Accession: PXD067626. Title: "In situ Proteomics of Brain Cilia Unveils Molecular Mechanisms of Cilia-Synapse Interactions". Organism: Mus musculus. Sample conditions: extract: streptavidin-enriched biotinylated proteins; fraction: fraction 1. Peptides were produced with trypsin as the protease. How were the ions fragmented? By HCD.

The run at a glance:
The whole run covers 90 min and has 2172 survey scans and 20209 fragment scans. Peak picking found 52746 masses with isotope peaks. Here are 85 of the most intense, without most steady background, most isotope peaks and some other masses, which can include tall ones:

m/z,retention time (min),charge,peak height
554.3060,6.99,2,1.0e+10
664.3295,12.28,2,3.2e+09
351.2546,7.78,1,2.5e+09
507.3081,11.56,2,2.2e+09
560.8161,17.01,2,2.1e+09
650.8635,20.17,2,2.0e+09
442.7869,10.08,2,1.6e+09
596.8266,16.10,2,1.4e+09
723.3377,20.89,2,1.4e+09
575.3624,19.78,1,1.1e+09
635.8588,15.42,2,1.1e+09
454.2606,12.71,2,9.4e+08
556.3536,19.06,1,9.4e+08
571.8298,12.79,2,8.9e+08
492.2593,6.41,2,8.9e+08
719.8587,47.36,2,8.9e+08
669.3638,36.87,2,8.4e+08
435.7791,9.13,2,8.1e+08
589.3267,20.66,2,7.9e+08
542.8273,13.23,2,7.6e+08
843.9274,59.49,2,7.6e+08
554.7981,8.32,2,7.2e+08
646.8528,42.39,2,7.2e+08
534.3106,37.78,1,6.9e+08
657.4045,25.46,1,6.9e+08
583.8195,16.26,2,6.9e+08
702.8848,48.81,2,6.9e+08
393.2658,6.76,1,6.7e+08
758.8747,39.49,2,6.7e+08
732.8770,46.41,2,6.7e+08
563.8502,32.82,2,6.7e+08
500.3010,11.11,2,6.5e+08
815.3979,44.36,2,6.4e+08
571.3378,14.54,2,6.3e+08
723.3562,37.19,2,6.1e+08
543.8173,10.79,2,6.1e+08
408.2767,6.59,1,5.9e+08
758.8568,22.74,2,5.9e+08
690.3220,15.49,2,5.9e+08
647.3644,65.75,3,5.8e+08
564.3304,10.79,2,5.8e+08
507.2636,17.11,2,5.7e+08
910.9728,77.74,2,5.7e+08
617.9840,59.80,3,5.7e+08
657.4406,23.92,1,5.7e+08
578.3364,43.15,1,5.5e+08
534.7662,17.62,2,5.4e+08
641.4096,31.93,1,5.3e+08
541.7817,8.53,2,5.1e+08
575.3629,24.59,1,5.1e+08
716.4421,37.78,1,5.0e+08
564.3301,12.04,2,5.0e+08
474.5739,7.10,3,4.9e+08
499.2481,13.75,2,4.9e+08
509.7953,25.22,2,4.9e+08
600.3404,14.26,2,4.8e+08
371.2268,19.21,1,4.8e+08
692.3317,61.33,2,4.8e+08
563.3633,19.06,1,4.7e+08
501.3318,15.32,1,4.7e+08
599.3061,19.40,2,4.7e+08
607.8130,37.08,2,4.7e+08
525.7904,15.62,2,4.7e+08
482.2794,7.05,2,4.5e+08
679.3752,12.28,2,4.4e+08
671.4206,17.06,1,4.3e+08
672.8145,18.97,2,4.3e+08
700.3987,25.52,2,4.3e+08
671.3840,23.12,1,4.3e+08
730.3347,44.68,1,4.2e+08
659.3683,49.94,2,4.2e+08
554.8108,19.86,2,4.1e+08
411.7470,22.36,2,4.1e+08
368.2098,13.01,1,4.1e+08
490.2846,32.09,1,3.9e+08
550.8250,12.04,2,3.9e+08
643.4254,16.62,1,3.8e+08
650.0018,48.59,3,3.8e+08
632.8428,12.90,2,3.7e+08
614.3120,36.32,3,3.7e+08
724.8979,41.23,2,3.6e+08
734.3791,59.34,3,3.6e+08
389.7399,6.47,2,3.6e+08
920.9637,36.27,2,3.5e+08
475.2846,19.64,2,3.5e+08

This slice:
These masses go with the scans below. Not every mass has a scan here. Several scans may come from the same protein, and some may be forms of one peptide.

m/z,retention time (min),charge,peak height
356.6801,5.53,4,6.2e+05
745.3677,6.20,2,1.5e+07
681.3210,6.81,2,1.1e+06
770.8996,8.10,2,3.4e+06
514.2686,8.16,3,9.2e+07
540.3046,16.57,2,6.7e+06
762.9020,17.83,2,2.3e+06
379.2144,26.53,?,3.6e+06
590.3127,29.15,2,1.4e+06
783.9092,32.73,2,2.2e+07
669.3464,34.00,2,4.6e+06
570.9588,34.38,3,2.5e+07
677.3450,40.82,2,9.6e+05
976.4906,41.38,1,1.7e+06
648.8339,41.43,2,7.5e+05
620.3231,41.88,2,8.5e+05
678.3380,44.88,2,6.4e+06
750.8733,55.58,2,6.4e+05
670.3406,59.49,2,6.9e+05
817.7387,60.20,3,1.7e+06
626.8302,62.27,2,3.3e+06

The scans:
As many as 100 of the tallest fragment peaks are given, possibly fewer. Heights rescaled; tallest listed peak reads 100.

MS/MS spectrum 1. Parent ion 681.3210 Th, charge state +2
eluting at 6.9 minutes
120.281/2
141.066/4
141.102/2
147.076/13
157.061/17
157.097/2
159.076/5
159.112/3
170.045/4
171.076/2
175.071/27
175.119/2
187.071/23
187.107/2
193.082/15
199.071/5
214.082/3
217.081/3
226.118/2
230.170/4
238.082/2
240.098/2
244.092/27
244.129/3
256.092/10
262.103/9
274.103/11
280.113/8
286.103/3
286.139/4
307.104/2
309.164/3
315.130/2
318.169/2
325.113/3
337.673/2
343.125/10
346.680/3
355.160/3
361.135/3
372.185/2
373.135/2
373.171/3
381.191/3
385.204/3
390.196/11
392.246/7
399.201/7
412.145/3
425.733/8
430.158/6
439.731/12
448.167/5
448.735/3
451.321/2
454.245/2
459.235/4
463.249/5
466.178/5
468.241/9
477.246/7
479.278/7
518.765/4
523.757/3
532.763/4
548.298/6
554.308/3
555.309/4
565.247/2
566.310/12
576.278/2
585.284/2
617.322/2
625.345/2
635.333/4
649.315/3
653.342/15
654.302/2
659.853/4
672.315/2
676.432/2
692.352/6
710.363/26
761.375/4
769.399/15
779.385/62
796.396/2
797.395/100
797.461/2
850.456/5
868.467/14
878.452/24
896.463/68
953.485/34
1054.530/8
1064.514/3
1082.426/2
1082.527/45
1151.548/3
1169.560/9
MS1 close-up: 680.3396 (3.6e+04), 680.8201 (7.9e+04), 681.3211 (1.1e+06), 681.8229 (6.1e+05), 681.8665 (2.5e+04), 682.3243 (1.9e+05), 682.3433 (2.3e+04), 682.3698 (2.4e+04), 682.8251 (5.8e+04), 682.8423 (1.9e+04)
Assignment: (+304.21)-SSSSGSVGESSS
Certainty: near certain
Protein: Keratin, type I cytoskeletal 10 (KRT10, P13645, Homo sapiens) (or a close relative), a common contaminant
Labelled peaks:
internal VG: 157.097
internal GE-28: 159.076
internal SV-28: 159.112
y2-18: 175.071
internal GE: 187.071
internal SV: 187.107
y2: 193.082
internal ES-18: 199.071
internal ES: 217.081
internal GSV-18: 226.118
internal GSV: 244.129
internal GES-18: 256.092
y3-18: 262.103
internal GES: 274.103
y3: 280.113
internal VGE: 286.139
internal GESS: 361.135
internal SVGE: 373.171
b1: 392.246
y5-18: 448.167
y5: 466.178
b2: 479.278
b3-18: 548.298
y6: 565.247
b3: 566.310
a4: 625.345
b4-18: 635.333
b4: 653.342
parent-18^2: 672.315
b5-18: 692.352
b5: 710.363
a6: 769.399
b6-18: 779.385
b6: 797.395
a7: 868.467
b7-18: 878.452
b7: 896.463
b8: 953.485
a9: 1054.530
b9-18: 1064.514
b9: 1082.527
b10-18: 1151.548
b10: 1169.560

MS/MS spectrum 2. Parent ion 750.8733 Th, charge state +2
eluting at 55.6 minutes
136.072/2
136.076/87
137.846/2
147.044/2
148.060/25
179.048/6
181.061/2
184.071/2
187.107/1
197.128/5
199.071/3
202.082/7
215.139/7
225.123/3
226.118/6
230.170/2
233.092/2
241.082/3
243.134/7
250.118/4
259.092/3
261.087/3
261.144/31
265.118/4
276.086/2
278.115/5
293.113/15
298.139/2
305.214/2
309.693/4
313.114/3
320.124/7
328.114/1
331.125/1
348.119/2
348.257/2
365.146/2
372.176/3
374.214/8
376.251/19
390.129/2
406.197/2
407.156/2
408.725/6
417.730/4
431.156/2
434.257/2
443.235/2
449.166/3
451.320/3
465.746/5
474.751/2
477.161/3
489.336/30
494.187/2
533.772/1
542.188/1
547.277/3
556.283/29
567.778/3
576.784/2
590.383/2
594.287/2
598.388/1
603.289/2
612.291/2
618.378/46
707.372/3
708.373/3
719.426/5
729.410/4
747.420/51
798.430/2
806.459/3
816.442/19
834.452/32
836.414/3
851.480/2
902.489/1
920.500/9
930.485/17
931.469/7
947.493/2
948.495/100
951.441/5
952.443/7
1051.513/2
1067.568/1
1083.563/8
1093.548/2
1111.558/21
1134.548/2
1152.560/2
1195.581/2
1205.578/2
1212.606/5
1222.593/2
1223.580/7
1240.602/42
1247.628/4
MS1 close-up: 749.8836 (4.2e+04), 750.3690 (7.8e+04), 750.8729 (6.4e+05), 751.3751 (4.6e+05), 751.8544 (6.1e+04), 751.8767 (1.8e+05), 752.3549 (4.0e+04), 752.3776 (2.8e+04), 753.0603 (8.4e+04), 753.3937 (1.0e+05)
Assignment: (+304.21)-ALEESNYELE
Certainty: near certain
Protein: Keratin, type I cytoskeletal 10 (KRT10, P13645, Homo sapiens) (or a close relative), a common contaminant
Labelled peaks:
Y immonium: 136.076
y1: 148.060
internal SN-18: 184.071
internal SN: 202.082
internal EE-18: 241.082
y2-18: 243.134
internal NY-28: 250.118
internal EE: 259.092
y2: 261.144
internal YE-28: 265.118
internal NY: 278.115
internal YE: 293.113
tag ion: 305.214
internal ESN-18: 313.114
internal ESN: 331.125
a1: 348.257
internal SNY: 365.146
y3-18: 372.176
b1: 376.251
internal YEL: 406.197
internal NYE: 407.156
b2: 489.336
internal ESNY: 494.187
a3: 590.383
b3: 618.378
a4: 719.426
b4-18: 729.410
b4: 747.420
a5: 806.459
b5-18: 816.442
b5: 834.452
a6: 920.500
b6-18: 930.485
b6-17: 931.469
b6: 948.495
a7: 1083.563
b7-18: 1093.548
b7: 1111.558
a8: 1212.606
b8-18: 1222.593
b8-17: 1223.580
b8: 1240.602

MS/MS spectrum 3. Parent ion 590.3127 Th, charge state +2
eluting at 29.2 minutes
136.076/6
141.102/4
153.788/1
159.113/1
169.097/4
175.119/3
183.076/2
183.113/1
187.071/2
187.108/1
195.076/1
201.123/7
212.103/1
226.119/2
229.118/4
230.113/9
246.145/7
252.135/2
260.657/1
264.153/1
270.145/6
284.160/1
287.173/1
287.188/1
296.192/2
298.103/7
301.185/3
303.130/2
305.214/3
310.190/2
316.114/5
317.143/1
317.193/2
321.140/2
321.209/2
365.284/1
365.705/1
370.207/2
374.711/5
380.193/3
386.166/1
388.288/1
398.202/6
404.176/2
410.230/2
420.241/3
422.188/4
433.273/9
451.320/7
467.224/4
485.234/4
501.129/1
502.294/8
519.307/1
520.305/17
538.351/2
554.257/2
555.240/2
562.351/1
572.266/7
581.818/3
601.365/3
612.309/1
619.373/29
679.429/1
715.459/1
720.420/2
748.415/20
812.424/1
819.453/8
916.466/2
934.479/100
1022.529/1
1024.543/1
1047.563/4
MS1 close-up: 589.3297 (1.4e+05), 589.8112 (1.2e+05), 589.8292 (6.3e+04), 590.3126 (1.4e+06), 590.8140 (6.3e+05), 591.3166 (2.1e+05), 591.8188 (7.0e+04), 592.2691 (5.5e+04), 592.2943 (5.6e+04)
Assignment: (+304.21)-QSVEADIN
Certainty: near certain
Protein: Keratin, type I cytoskeletal 10 (KRT10, P13645, Homo sapiens) (or a close relative), a common contaminant
Labelled peaks:
internal SV-28: 159.113
internal SV-18: 169.097
internal AD: 187.071
internal SV: 187.108
y2-17: 229.118
y2: 246.145
internal EAD-18: 298.103
tag ion: 305.214
internal EAD: 316.114
b1: 433.273
b2-18: 502.294
b2: 520.305
b3-18: 601.365
b3: 619.373
a4: 720.420
b4: 748.415
b5: 819.453
b6-18: 916.466
b6: 934.479
b7: 1047.563

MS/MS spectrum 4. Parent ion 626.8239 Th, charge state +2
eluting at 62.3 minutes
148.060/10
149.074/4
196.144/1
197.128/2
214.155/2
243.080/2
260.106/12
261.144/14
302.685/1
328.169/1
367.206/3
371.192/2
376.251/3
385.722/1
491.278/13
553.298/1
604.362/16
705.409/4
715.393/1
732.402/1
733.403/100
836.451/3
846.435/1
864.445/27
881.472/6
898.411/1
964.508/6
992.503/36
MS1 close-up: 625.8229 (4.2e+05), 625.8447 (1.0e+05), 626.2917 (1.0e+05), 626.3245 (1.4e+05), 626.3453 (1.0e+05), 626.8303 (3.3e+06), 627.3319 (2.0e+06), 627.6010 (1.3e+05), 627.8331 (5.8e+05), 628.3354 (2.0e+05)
Assignment: (+304.21)-ADLEMQIE
Certainty: near certain
Protein: Keratin, type I cytoskeletal 10 (KRT10, P13645, Homo sapiens) (or a close relative), a common contaminant
Labelled peaks:
y1: 148.060
internal MQ: 260.106
y2: 261.144
y3-18: 371.192
b1: 376.251
b2: 491.278
b3: 604.362
a4: 705.409
b4-18: 715.393
b4: 733.403
a5: 836.451
b5-18: 846.435
b5: 864.445
a6: 964.508
b6: 992.503

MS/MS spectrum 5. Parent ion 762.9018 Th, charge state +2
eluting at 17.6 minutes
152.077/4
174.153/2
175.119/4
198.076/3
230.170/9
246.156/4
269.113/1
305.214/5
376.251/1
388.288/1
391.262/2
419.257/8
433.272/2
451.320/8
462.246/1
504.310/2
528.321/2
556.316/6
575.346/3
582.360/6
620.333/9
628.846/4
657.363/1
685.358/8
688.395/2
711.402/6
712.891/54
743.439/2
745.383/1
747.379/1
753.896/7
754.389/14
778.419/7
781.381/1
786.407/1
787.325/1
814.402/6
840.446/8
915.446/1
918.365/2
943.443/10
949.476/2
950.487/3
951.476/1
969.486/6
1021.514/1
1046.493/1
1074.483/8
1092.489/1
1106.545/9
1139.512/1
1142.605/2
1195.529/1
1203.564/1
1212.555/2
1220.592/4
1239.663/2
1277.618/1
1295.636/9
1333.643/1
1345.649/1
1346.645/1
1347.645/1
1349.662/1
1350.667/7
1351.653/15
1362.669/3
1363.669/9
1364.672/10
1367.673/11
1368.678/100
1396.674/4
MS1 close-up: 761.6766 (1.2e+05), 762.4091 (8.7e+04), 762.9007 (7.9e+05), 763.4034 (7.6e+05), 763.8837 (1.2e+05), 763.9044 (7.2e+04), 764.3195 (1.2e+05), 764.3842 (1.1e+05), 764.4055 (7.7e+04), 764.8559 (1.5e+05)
Assignment: (+304.21)-NHEEEMK(+304.21)
Certainty: near certain
Protein: Keratin, type I cytoskeletal 10 (KRT10, P13645, Homo sapiens) (or a close relative), a common contaminant
Labelled peaks:
tag ion: 305.214
a1: 391.262
b1: 419.257
y1: 451.320
a2: 528.321
b2: 556.316
y2: 582.360
a3: 657.363
b3: 685.358
y3: 711.402
parent-18^2: 753.896
parent-17^2: 754.389
a4: 786.407
b4: 814.402
y4: 840.446
a5: 915.446
b5: 943.443
y5-18: 951.476
y5: 969.486
a6: 1046.493
b6: 1074.483
y6: 1106.545

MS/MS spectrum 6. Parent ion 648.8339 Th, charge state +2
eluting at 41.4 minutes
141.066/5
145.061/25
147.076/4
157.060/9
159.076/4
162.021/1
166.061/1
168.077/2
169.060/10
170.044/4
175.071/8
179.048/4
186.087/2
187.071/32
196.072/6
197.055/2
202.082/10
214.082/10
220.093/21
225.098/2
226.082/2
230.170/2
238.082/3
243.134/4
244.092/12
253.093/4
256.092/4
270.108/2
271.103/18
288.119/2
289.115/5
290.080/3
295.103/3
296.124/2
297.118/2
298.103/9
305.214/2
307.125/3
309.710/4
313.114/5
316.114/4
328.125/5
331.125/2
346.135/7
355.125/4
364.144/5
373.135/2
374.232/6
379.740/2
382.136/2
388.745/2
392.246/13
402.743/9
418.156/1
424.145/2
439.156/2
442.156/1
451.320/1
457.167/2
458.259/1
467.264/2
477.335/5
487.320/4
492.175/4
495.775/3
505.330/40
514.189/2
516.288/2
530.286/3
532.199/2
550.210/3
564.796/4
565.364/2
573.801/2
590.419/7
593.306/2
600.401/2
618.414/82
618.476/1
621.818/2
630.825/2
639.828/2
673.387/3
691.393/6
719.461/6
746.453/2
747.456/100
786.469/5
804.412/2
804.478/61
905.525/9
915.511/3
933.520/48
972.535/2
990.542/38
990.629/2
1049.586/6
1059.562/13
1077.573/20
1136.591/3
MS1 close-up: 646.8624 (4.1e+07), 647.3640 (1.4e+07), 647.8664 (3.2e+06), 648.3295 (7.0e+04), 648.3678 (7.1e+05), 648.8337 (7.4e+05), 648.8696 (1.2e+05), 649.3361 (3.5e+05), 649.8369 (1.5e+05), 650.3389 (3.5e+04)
Assignment: (+304.21)-SLLEGEGSSGG
Certainty: near certain
Protein: Keratin, type I cytoskeletal 10 (KRT10, P13645, Homo sapiens) (or a close relative), a common contaminant
Labelled peaks:
internal GS: 145.061
internal SS-28: 147.076
internal SS-18: 157.060
internal EG-28: 159.076
internal EG-18: 169.060
internal SS: 175.071
internal EG: 187.071
y3-18: 202.082
y3: 220.093
internal GEG-18: 226.082
internal LE: 243.134
internal GEG: 244.092
y4-18: 289.115
internal EGE-18: 298.103
tag ion: 305.214
y4: 307.125
internal EGE: 316.114
internal GEGS: 331.125
y5-18: 346.135
y5: 364.144
internal EGEG: 373.135
b1: 392.246
a2: 477.335
b2-18: 487.320
b2: 505.330
y7-18: 532.199
y7: 550.210
a3: 590.419
b3-18: 600.401
b3: 618.414
parent-18^2: 639.828
a4: 719.461
b4: 747.456
b5-18: 786.469
b5: 804.478
a6: 905.525
b6-18: 915.511
b6: 933.520
b7-18: 972.535
b7: 990.542
a8: 1049.586
b8-18: 1059.562
b8: 1077.573

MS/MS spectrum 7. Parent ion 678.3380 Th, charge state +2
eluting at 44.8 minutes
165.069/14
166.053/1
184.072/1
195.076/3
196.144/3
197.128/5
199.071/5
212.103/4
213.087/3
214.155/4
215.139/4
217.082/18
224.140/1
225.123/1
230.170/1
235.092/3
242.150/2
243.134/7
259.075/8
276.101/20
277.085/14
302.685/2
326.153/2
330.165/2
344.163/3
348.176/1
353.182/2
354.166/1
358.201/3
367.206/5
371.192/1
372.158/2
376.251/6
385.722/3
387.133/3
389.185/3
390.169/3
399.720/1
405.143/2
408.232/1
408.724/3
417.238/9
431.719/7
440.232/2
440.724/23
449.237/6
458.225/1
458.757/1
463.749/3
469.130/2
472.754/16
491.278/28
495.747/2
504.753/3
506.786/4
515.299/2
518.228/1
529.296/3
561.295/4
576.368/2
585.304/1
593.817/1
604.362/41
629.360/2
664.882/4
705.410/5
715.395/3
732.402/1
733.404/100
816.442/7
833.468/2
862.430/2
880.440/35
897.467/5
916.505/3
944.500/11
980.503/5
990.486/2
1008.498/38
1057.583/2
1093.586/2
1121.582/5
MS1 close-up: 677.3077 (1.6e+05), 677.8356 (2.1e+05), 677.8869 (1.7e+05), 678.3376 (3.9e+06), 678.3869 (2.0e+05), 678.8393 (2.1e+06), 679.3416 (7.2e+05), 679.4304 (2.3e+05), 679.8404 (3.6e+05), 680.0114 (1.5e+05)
Against scan 4, this peptide measures about 103.03 Da heavier. Recurring here: scan 4's b1, b2, b3 and b4.
Assignment: (+304.21)-ADLEM(+15.99)QIES
Certainty: near certain
Protein: Keratin, type I cytoskeletal 10 (KRT10, P13645, Homo sapiens) (or a close relative), a common contaminant
Labelled peaks:
internal QI-28: 214.155
internal LE-28: 215.139
y2-18: 217.082
internal LE-18: 225.123
y2: 235.092
internal QI: 242.150
internal LE: 243.134
internal EM(+15.99)-18: 259.075
internal M(+15.99)Q: 276.101
internal EM(+15.99): 277.085
y3-18: 330.165
y3: 348.176
internal QIE-18: 353.182
internal QIE: 371.192
internal LEM(+15.99)-18: 372.158
b1: 376.251
internal EM(+15.99)Q-18: 387.133
internal M(+15.99)QI: 389.185
internal LEM(+15.99): 390.169
internal EM(+15.99)Q: 405.143
y4-18: 458.225
b2: 491.278
internal LEM(+15.99)Q: 518.228
a3: 576.368
b3: 604.362
a4: 705.410
b4-18: 715.395
b4: 733.404
b5-64: 816.442
b5-18: 862.430
b5: 880.440
b6-64: 944.500
a6: 980.503
b6-18: 990.486
b6: 1008.498
b7-64: 1057.583
a7: 1093.586
b7: 1121.582

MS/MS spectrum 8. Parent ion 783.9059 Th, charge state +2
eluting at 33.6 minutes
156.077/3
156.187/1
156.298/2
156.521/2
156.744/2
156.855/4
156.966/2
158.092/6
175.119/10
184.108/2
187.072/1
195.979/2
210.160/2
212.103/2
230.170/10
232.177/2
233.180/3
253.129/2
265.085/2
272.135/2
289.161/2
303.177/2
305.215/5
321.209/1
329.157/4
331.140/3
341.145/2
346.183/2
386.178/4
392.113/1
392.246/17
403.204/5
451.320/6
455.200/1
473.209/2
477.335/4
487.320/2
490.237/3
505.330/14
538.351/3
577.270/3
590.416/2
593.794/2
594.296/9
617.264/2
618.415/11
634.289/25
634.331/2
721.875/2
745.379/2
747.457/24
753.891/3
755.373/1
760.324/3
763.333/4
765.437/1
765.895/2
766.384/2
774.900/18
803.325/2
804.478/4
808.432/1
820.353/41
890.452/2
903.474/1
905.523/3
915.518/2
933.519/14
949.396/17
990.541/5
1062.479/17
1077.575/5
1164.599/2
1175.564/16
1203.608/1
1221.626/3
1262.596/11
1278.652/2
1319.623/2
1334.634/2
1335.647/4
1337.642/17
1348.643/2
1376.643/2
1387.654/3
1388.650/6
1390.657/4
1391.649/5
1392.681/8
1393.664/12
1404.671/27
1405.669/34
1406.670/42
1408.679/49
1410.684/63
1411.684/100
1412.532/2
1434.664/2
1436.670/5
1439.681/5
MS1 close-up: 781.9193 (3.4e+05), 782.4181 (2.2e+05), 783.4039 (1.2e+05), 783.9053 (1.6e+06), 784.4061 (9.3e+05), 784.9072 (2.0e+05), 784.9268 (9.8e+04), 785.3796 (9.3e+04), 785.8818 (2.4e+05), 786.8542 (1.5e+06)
Compared with scan 6, this peptide measures about 270.14 Da heavier. Shared peaks include that scan's b1, b2, b3, b4, b5, b6, b7 and b8. Moved by the same mass: that scan's y3 to 490.237 (y6 here), y4 to 577.270 (y7 here), y5 to 634.289 (y8 here), y7 to 820.353 (y10 here).
Assignment: (+304.21)-SLLEGEGSSGGGGR
Certainty: near certain
Protein: Keratin, type I cytoskeletal 10 (KRT10, P13645, Homo sapiens) (or a close relative), a common contaminant
Labelled peaks:
y1-17: 158.092
y1: 175.119
y3-17: 272.135
y3: 289.161
tag ion: 305.215
y4-17: 329.157
y4: 346.183
y5-17: 386.178
b1: 392.246
y5: 403.204
y6-17: 473.209
a2: 477.335
b2-18: 487.320
y6: 490.237
b2: 505.330
y7: 577.270
a3: 590.416
y8-17: 617.264
b3: 618.415
y8: 634.289
b4: 747.457
y9: 763.333
parent-18^2: 774.900
y10-17: 803.325
b5: 804.478
y10: 820.353
a6: 905.523
b6-18: 915.518
b6: 933.519
y11: 949.396
b7: 990.541
y12: 1062.479
b8: 1077.575
b9: 1164.599
y13: 1175.564
b10-18: 1203.608
b10: 1221.626
b11: 1278.652
b13: 1392.681

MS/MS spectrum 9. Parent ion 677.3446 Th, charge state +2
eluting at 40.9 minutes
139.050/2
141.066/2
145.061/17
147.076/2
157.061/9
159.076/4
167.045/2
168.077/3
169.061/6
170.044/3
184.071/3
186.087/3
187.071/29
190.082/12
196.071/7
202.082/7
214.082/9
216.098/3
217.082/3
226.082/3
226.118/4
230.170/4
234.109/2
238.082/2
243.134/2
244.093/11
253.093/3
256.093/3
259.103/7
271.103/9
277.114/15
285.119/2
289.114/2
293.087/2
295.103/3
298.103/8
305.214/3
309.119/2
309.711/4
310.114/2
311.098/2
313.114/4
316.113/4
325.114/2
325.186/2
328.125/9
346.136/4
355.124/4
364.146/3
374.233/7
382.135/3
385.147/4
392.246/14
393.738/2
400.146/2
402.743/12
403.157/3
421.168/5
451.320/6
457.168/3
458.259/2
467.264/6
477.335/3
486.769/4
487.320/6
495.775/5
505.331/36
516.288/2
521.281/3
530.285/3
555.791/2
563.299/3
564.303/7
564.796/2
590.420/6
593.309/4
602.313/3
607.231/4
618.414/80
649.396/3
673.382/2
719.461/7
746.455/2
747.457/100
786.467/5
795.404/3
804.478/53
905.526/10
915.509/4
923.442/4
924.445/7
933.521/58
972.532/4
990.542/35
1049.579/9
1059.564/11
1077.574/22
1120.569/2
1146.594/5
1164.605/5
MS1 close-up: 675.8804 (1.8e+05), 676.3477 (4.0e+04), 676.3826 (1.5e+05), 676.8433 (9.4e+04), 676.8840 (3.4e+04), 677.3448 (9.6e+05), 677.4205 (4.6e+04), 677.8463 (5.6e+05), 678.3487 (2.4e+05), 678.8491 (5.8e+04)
Relative to scan 6, the neutral mass is about 57.02 Da heavier. Shared peaks include that scan's b1, b2, b3, b4, b5, b6, b7 and b8. Moved by the same mass: scan 6's y3 to 277.114 (y4 here), y4 to 364.146 (y5 here), y5 to 421.168 (y6 here), y7 to 607.231 (y8 here).
Assignment: (+304.21)-SLLEGEGSSGGG
Certainty: near certain
Protein: Keratin, type I cytoskeletal 10 (KRT10, P13645, Homo sapiens) (or a close relative), a common contaminant
Labelled peaks:
internal GS: 145.061
internal EG-28: 159.076
internal EG-18: 169.061
internal SGG-18: 184.071
internal EG: 187.071
y3: 190.082
internal SGG: 202.082
internal GEG-18: 226.082
internal LE: 243.134
internal GEG: 244.093
y4-18: 259.103
y4: 277.114
internal GSSG: 289.114
internal EGE-18: 298.103
tag ion: 305.214
internal EGE: 316.113
y5-18: 346.136
y5: 364.146
b1: 392.246
y6-18: 403.157
y6: 421.168
a2: 477.335
b2-18: 487.320
b2: 505.331
a3: 590.420
y8: 607.231
b3: 618.414
a4: 719.461
b4: 747.457
b5-18: 786.467
b5: 804.478
a6: 905.526
b6-18: 915.509
b6: 933.521
b7-18: 972.532
b7: 990.542
a8: 1049.579
b8-18: 1059.564
b8: 1077.574
b9-18: 1146.594
b9: 1164.605

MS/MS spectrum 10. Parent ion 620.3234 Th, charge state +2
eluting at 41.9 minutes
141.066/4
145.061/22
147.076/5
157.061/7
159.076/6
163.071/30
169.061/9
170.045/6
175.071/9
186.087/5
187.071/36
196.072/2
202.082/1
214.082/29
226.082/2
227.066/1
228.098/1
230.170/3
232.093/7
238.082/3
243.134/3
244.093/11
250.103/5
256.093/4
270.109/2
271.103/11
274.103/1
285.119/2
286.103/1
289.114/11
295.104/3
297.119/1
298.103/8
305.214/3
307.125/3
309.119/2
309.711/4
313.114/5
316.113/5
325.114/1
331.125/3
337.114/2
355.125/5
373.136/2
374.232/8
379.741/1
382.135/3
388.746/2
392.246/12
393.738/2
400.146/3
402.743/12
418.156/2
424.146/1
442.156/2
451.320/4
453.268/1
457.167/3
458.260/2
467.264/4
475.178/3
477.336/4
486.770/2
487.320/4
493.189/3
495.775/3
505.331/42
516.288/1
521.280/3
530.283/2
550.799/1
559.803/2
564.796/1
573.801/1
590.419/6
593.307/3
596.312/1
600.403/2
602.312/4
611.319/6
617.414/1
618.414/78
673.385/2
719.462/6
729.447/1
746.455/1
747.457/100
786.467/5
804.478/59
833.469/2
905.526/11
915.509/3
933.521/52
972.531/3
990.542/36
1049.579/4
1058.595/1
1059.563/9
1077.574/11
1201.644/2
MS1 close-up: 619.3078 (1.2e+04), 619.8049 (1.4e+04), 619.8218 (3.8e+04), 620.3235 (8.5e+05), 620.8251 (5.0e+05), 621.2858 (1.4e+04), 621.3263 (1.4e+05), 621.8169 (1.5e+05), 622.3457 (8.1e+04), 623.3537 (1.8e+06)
Relative to scan 6, this peptide measures about 57.02 Da lighter. The peaks in common include scan 6's b1, b2, b3, b4, b5, b6, b7 and b8. Shifted by that mass: that scan's y3 to 163.071 (y2 here), y4 to 250.103 (y3 here), y5 to 307.125 (y4 here), y7 to 493.189 (y6 here).
Assignment: (+304.21)-SLLEGEGSSG
Certainty: near certain
Protein: Keratin, type I cytoskeletal 10 (KRT10, P13645, Homo sapiens) (or a close relative), a common contaminant
Labelled peaks:
y2-18: 145.061
internal SS-28: 147.076
internal SS-18: 157.061
internal EG-28: 159.076
y2: 163.071
internal EG-18: 169.061
internal SS: 175.071
internal EG: 187.071
internal GEG-18: 226.082
y3-18: 232.093
internal LE: 243.134
internal GEG: 244.093
y3: 250.103
internal EGS-18: 256.093
internal EGS: 274.103
y4-18: 289.114
internal EGE-18: 298.103
tag ion: 305.214
y4: 307.125
internal EGE: 316.113
internal GEGS: 331.125
internal EGEG: 373.136
b1: 392.246
y5-18: 418.156
y6-18: 475.178
a2: 477.336
b2-18: 487.320
y6: 493.189
b2: 505.331
a3: 590.419
b3-18: 600.403
parent-18^2: 611.319
b3: 618.414
a4: 719.462
b4-18: 729.447
b4: 747.457
b5-18: 786.467
b5: 804.478
a6: 905.526
b6-18: 915.509
b6: 933.521
b7-18: 972.531
b7: 990.542
a8: 1049.579
b8-18: 1059.563
b8: 1077.574

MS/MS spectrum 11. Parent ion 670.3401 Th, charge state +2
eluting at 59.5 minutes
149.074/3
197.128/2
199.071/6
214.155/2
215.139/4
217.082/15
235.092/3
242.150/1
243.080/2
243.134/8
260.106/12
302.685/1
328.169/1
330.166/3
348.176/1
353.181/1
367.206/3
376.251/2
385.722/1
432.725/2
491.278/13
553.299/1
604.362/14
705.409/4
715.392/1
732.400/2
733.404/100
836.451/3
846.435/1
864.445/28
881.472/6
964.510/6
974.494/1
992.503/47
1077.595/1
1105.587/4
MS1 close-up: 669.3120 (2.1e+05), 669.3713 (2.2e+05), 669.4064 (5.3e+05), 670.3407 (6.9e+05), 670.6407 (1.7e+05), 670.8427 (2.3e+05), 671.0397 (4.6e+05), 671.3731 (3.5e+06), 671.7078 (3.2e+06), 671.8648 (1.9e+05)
Relative to scan 7, this peptide measures about 16.00 Da lighter. Shared peaks include that scan's b1, b2, b3, b4, y2 and y3. Moved by the same mass: that scan's b5 to 864.445, b6 to 992.503, b7 to 1105.587.
Assignment: (+304.21)-ADLEMQIES
Certainty: near certain
Protein: Keratin, type I cytoskeletal 10 (KRT10, P13645, Homo sapiens) (or a close relative), a common contaminant
Labelled peaks:
internal QI-28: 214.155
internal LE-28: 215.139
y2-18: 217.082
y2: 235.092
internal QI: 242.150
internal LE: 243.134
internal MQ: 260.106
y3-18: 330.166
y3: 348.176
b1: 376.251
b2: 491.278
b3: 604.362
a4: 705.409
b4-18: 715.392
b4: 733.404
a5: 836.451
b5-18: 846.435
b5: 864.445
a6: 964.510
b6-18: 974.494
b6: 992.503
a7: 1077.595
b7: 1105.587

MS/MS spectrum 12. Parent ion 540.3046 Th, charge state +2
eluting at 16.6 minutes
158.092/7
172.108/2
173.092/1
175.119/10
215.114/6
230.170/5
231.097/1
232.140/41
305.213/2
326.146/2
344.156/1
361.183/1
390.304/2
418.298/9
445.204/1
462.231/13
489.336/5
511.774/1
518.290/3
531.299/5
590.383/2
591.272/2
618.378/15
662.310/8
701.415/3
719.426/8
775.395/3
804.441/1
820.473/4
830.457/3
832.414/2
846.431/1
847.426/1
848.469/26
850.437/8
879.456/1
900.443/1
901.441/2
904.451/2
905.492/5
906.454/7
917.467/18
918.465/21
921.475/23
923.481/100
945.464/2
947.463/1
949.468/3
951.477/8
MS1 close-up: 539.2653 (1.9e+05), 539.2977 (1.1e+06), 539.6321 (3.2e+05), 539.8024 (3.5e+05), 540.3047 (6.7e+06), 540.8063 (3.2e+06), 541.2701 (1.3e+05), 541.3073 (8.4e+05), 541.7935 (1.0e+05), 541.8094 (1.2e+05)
Assignment: (+304.21)-LAETEGR
Certainty: near certain
Protein: Keratin, type I cytoskeletal 10 (KRT10, P13645, Homo sapiens) (or a close relative), a common contaminant
Labelled peaks:
y1-17: 158.092
y1: 175.119
y2-17: 215.114
internal ET: 231.097
y2: 232.140
tag ion: 305.213
y3-17: 344.156
y3: 361.183
a1: 390.304
b1: 418.298
y4-17: 445.204
y4: 462.231
b2: 489.336
parent-18^2: 531.299
a3: 590.383
y5: 591.272
b3: 618.378
y6: 662.310
b4-18: 701.415
b4: 719.426
a5: 820.473
b5-18: 830.457
b5: 848.469
b6: 905.492

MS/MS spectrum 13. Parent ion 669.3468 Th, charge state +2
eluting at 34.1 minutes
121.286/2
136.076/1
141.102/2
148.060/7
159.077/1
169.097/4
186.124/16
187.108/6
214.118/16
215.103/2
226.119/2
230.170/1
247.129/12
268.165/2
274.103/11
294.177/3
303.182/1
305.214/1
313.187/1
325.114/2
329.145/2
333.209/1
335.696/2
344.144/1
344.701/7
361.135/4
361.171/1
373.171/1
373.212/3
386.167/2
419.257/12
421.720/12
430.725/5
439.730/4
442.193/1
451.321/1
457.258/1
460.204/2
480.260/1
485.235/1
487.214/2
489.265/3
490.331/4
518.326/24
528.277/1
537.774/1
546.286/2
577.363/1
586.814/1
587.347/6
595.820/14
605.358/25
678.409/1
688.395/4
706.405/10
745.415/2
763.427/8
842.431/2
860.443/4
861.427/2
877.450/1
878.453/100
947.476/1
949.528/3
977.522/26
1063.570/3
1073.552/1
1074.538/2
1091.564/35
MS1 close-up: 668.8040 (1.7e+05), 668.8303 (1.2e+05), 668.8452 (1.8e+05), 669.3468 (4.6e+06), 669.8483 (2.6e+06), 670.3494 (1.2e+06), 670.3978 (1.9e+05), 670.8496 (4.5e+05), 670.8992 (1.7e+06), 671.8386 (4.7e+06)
Assignment: (+304.21)-NVSTGDVNVE
Certainty: near certain
Protein: Keratin, type I cytoskeletal 10 (KRT10, P13645, Homo sapiens) (or a close relative), a common contaminant
Labelled peaks:
y1: 148.060
internal TG: 159.077
internal VS-18: 169.097
internal VN-28: 186.124
internal VS: 187.108
internal VN: 214.118
internal DV: 215.103
y2: 247.129
internal TGD: 274.103
tag ion: 305.214
internal VNV: 313.187
internal DVN: 329.145
y3-17: 344.144
internal STGD: 361.135
y3: 361.171
internal TGDV: 373.171
internal GDVN: 386.167
b1: 419.257
a2: 490.331
b2: 518.326
a3: 577.363
b3-18: 587.347
b3: 605.358
a4: 678.409
b4-18: 688.395
b4: 706.405
b5-18: 745.415
b5: 763.427
b6-18: 860.443
b6-17: 861.427
b6: 878.453
a7: 949.528
b7: 977.522
a8: 1063.570
b8-18: 1073.552
b8-17: 1074.538
b8: 1091.564

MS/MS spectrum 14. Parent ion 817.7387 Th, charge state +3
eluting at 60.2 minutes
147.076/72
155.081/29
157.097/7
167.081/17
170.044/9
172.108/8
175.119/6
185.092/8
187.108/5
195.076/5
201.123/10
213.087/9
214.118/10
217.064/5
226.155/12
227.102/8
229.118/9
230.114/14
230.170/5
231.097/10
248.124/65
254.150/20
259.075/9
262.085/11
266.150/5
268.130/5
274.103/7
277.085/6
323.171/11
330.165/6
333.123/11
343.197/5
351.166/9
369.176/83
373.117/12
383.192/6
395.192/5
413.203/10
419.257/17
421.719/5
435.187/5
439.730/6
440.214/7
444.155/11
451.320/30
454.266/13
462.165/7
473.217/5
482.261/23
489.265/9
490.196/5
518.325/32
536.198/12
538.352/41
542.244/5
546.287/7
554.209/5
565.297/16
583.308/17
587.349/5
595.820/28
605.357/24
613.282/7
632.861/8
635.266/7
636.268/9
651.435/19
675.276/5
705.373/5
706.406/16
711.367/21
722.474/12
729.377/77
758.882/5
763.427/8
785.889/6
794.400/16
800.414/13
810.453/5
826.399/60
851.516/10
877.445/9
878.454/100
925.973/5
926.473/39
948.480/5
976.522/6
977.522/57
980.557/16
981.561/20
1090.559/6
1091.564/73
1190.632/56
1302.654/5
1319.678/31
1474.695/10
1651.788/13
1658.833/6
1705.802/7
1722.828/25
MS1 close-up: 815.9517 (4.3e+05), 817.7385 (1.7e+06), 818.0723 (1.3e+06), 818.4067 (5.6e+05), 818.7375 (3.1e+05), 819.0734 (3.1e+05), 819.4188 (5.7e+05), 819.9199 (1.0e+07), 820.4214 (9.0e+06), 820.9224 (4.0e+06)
Relative to scan 13, the neutral mass is about 1113.52 Da heavier. The peaks in common include that scan's b1, b2, b3, b4, b5, b6, b7 and b8. Shifted by that mass: scan 13's y3 to 1474.695 (y14 here).
Assignment: (+304.21)-NVSTGDVNVEM(+15.99)NAAPGVDLTQ
Certainty: near certain
Protein: Keratin, type I cytoskeletal 10 (KRT10, P13645, Homo sapiens) (or a close relative), a common contaminant
Labelled peaks:
y1: 147.076
internal PG: 155.081
internal GV: 157.097
internal VS: 187.108
internal VE-28: 201.123
internal VN: 214.118
internal VE: 229.118
y2-18: 230.114
y2-17: 231.097
y2: 248.124
internal PGV: 254.150
internal EM(+15.99)-18: 259.075
internal M(+15.99)N: 262.085
internal TGD: 274.103
internal EM(+15.99): 277.085
internal DLT: 330.165
internal M(+15.99)NA: 333.123
y3-18: 343.197
internal PGVD: 369.176
b1: 419.257
internal EM(+15.99)NA: 462.165
internal PGVDL: 482.261
internal NVEM(+15.99): 490.196
b2: 518.325
internal PGVDLT: 583.308
b3-18: 587.349
b3: 605.357
b4: 706.406
y7-18: 711.367
y7: 729.377
b5: 763.427
y8: 800.414
b6: 878.454
b7: 977.522
b8: 1091.564
b9: 1190.632
b10-17: 1302.654
b10: 1319.678
y14: 1474.695
b13: 1651.788
b14-64: 1658.833
b14-17: 1705.802
b14: 1722.828

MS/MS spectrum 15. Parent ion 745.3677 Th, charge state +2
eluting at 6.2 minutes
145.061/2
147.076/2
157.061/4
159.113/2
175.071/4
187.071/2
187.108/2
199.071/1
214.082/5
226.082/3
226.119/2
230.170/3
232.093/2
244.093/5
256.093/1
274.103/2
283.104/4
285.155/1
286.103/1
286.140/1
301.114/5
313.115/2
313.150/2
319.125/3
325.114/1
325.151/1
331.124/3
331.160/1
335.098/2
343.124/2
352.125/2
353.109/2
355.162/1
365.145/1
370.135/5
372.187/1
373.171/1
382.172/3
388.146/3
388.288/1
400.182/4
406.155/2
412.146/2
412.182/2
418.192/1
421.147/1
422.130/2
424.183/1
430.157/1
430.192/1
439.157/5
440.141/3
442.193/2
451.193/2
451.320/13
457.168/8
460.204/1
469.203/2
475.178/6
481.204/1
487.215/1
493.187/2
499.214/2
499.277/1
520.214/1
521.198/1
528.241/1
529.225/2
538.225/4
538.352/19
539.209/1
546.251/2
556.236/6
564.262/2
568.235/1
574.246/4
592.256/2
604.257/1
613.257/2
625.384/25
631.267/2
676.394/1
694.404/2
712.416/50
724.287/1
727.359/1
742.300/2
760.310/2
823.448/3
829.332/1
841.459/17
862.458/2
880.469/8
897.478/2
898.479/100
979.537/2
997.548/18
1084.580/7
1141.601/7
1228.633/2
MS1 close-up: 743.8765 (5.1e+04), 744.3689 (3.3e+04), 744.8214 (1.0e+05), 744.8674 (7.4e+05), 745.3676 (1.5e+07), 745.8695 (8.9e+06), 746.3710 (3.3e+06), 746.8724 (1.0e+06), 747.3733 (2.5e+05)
Assignment: SSSSGSVGESSSK(+304.21)
Certainty: near certain
Protein: Keratin, type I cytoskeletal 10 (KRT10, P13645, Homo sapiens) (or a close relative), a common contaminant
Labelled peaks:
internal SG: 145.061
a2: 147.076
b2-18: 157.061
internal SV-28: 159.113
b2: 175.071
internal GE: 187.071
internal SV: 187.108
internal SSG-18: 214.082
internal SSG: 232.093
b3-18: 244.093
internal GES-18: 256.093
internal GES: 274.103
internal VGE: 286.140
internal SSSG: 319.125
b4-18: 331.124
internal SGSV: 331.160
internal SVGE: 373.171
b5-18: 388.146
b5: 406.155
y1: 451.320
b6-18: 475.178
b6: 493.187
y7^2: 499.277
y2: 538.352
a7: 564.262
b7-18: 574.246
b7: 592.256
y3: 625.384
b8-18: 631.267
y4-18: 694.404
y4: 712.416
b9-18: 760.310
y5-18: 823.448
y5: 841.459
y6-18: 880.469
y6: 898.479
y7-18: 979.537
y7: 997.548
y8: 1084.580
y9: 1141.601
y10: 1228.633

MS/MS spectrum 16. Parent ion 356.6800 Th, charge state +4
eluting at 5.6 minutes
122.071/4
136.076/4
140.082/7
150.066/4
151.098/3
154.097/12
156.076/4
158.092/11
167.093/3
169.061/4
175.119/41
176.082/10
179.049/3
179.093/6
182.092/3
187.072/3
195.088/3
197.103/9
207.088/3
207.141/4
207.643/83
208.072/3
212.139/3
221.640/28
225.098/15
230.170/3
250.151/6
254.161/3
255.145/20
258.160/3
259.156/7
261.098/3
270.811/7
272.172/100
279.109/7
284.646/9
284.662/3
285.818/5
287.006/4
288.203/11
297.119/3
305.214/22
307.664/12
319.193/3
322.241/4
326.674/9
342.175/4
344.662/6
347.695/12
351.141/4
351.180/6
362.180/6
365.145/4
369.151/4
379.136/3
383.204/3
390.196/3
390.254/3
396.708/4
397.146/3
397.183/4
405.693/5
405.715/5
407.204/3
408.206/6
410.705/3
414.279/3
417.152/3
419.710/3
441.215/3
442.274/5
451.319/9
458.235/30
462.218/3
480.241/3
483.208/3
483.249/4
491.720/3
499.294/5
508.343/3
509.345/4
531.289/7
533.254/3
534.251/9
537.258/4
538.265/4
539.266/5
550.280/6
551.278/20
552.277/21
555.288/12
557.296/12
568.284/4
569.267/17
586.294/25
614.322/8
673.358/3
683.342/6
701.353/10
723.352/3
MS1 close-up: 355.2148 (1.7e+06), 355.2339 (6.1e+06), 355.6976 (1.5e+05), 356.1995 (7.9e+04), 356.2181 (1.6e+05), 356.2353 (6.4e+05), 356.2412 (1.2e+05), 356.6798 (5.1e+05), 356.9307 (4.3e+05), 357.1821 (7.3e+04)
Assignment: (+304.21)-HGN(+0.98)SHQGEPR
Certainty: near certain
Protein: Keratin, type I cytoskeletal 10 (KRT10, P13645, Homo sapiens) (or a close relative), a common contaminant
Labelled peaks:
y1-17: 158.092
internal GE-18: 169.061
y1: 175.119
internal GE: 187.072
internal SH-28: 197.103
internal SH-18: 207.088
b1^2: 221.640
internal SH: 225.098
b2^2: 250.151
y2-18: 254.161
y2-17: 255.145
y2: 272.172
y5-18^2: 284.646
tag ion: 305.214
b3^2: 307.664
b4-18^2: 342.175
b4^2: 351.180
y6^2: 362.180
y3-18: 383.204
internal GN(+0.98)SH: 397.146
y7-17^2: 397.183
y7^2: 405.693
b5-18^2: 410.705
a1: 414.279
b5^2: 419.710
b1: 442.274
y4: 458.235
y9-17^2: 483.208
y9^2: 491.720
b2: 499.294
y5-18: 568.284
y5-17: 569.267
y5: 586.294
b3: 614.322
a4: 673.358
b4-18: 683.342
b4: 701.353
y6: 723.352

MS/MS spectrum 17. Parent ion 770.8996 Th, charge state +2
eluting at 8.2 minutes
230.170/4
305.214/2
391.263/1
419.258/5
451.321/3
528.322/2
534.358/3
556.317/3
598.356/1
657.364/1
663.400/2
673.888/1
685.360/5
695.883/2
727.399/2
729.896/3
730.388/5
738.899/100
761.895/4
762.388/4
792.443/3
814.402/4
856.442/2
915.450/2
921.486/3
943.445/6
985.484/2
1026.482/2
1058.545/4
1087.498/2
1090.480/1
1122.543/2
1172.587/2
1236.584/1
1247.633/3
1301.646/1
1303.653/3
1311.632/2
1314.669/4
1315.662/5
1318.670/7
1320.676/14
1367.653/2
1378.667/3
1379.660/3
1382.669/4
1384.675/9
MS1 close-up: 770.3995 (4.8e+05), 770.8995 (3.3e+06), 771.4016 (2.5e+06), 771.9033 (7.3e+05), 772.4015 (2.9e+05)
Relative to scan 5, the neutral mass is about 16.00 Da heavier. Recurring here: that scan's b1, b2, b3, b4, b5 and y1. Shifted by that mass: that scan's b6 to 1090.480, y2 to 598.356, y3 to 727.399, y4 to 856.442, y5 to 985.484.
Assignment: (+304.21)-NHEEEM(+15.99)K(+304.21)
Certainty: near certain
Protein: Keratin, type I cytoskeletal 10 (KRT10, P13645, Homo sapiens) (or a close relative), a common contaminant
Labelled peaks:
tag ion: 305.214
a1: 391.263
b1: 419.258
y1: 451.321
a2: 528.322
y2-64: 534.358
b2: 556.317
y2: 598.356
a3: 657.364
y3-64: 663.400
b3: 685.360
y3: 727.399
parent-64^2: 738.899
parent-18^2: 761.895
parent-17^2: 762.388
y4-64: 792.443
b4: 814.402
y4: 856.442
a5: 915.450
y5-64: 921.486
b5: 943.445
y5: 985.484
b6-64: 1026.482
y6-64: 1058.545
b6: 1090.480
y6: 1122.543

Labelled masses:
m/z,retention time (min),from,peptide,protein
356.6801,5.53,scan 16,(+304.21)-HGN(+0.98)SHQGEPR,"KRT10 of Homo sapiens (or a close relative), a contaminant"
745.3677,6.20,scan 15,SSSSGSVGESSSK(+304.21),"KRT10 of Homo sapiens (or a close relative), a contaminant"
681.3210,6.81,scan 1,(+304.21)-SSSSGSVGESSS,"KRT10 of Homo sapiens (or a close relative), a contaminant"
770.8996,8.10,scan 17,(+304.21)-NHEEEM(+15.99)K(+304.21),"KRT10 of Homo sapiens (or a close relative), a contaminant"
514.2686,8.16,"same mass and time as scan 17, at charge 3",(+304.21)-NHEEEM(+15.99)K(+304.21),"KRT10 of Homo sapiens (or a close relative), a contaminant"
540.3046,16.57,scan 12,(+304.21)-LAETEGR,"KRT10 of Homo sapiens (or a close relative), a contaminant"
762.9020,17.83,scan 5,(+304.21)-NHEEEMK(+304.21),"KRT10 of Homo sapiens (or a close relative), a contaminant"
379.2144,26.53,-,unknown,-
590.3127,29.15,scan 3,(+304.21)-QSVEADIN,"KRT10 of Homo sapiens (or a close relative), a contaminant"
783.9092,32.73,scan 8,(+304.21)-SLLEGEGSSGGGGR,"KRT10 of Homo sapiens (or a close relative), a contaminant"
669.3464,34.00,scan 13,(+304.21)-NVSTGDVNVE,"KRT10 of Homo sapiens (or a close relative), a contaminant"
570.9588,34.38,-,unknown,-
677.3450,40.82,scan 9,(+304.21)-SLLEGEGSSGGG,"KRT10 of Homo sapiens (or a close relative), a contaminant"
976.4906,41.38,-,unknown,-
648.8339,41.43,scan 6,(+304.21)-SLLEGEGSSGG,"KRT10 of Homo sapiens (or a close relative), a contaminant"
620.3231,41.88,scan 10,(+304.21)-SLLEGEGSSG,"KRT10 of Homo sapiens (or a close relative), a contaminant"
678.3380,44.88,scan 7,(+304.21)-ADLEM(+15.99)QIES,"KRT10 of Homo sapiens (or a close relative), a contaminant"
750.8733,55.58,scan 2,(+304.21)-ALEESNYELE,"KRT10 of Homo sapiens (or a close relative), a contaminant"
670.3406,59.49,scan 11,(+304.21)-ADLEMQIES,"KRT10 of Homo sapiens (or a close relative), a contaminant"
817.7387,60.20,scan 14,(+304.21)-NVSTGDVNVEM(+15.99)NAAPGVDLTQ,"KRT10 of Homo sapiens (or a close relative), a contaminant"
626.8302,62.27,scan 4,(+304.21)-ADLEMQIE,"KRT10 of Homo sapiens (or a close relative), a contaminant"

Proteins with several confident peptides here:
- Scans 1, 2, 3, 4, 5, 6, 7, 8, 9, 10, 11, 12, 13, 14, 15, 16 and 17: 15 peptides of Keratin, type I cytoskeletal 10 (KRT10, P13645, Homo sapiens), a common contaminant. These scans cover residues 166-175, 185-194, 246-253, 267-275, 286-292, 296-316, 393-399, 451-464 and 568-580 of its 584 residues. 5 of the peptides could also come from a close relative.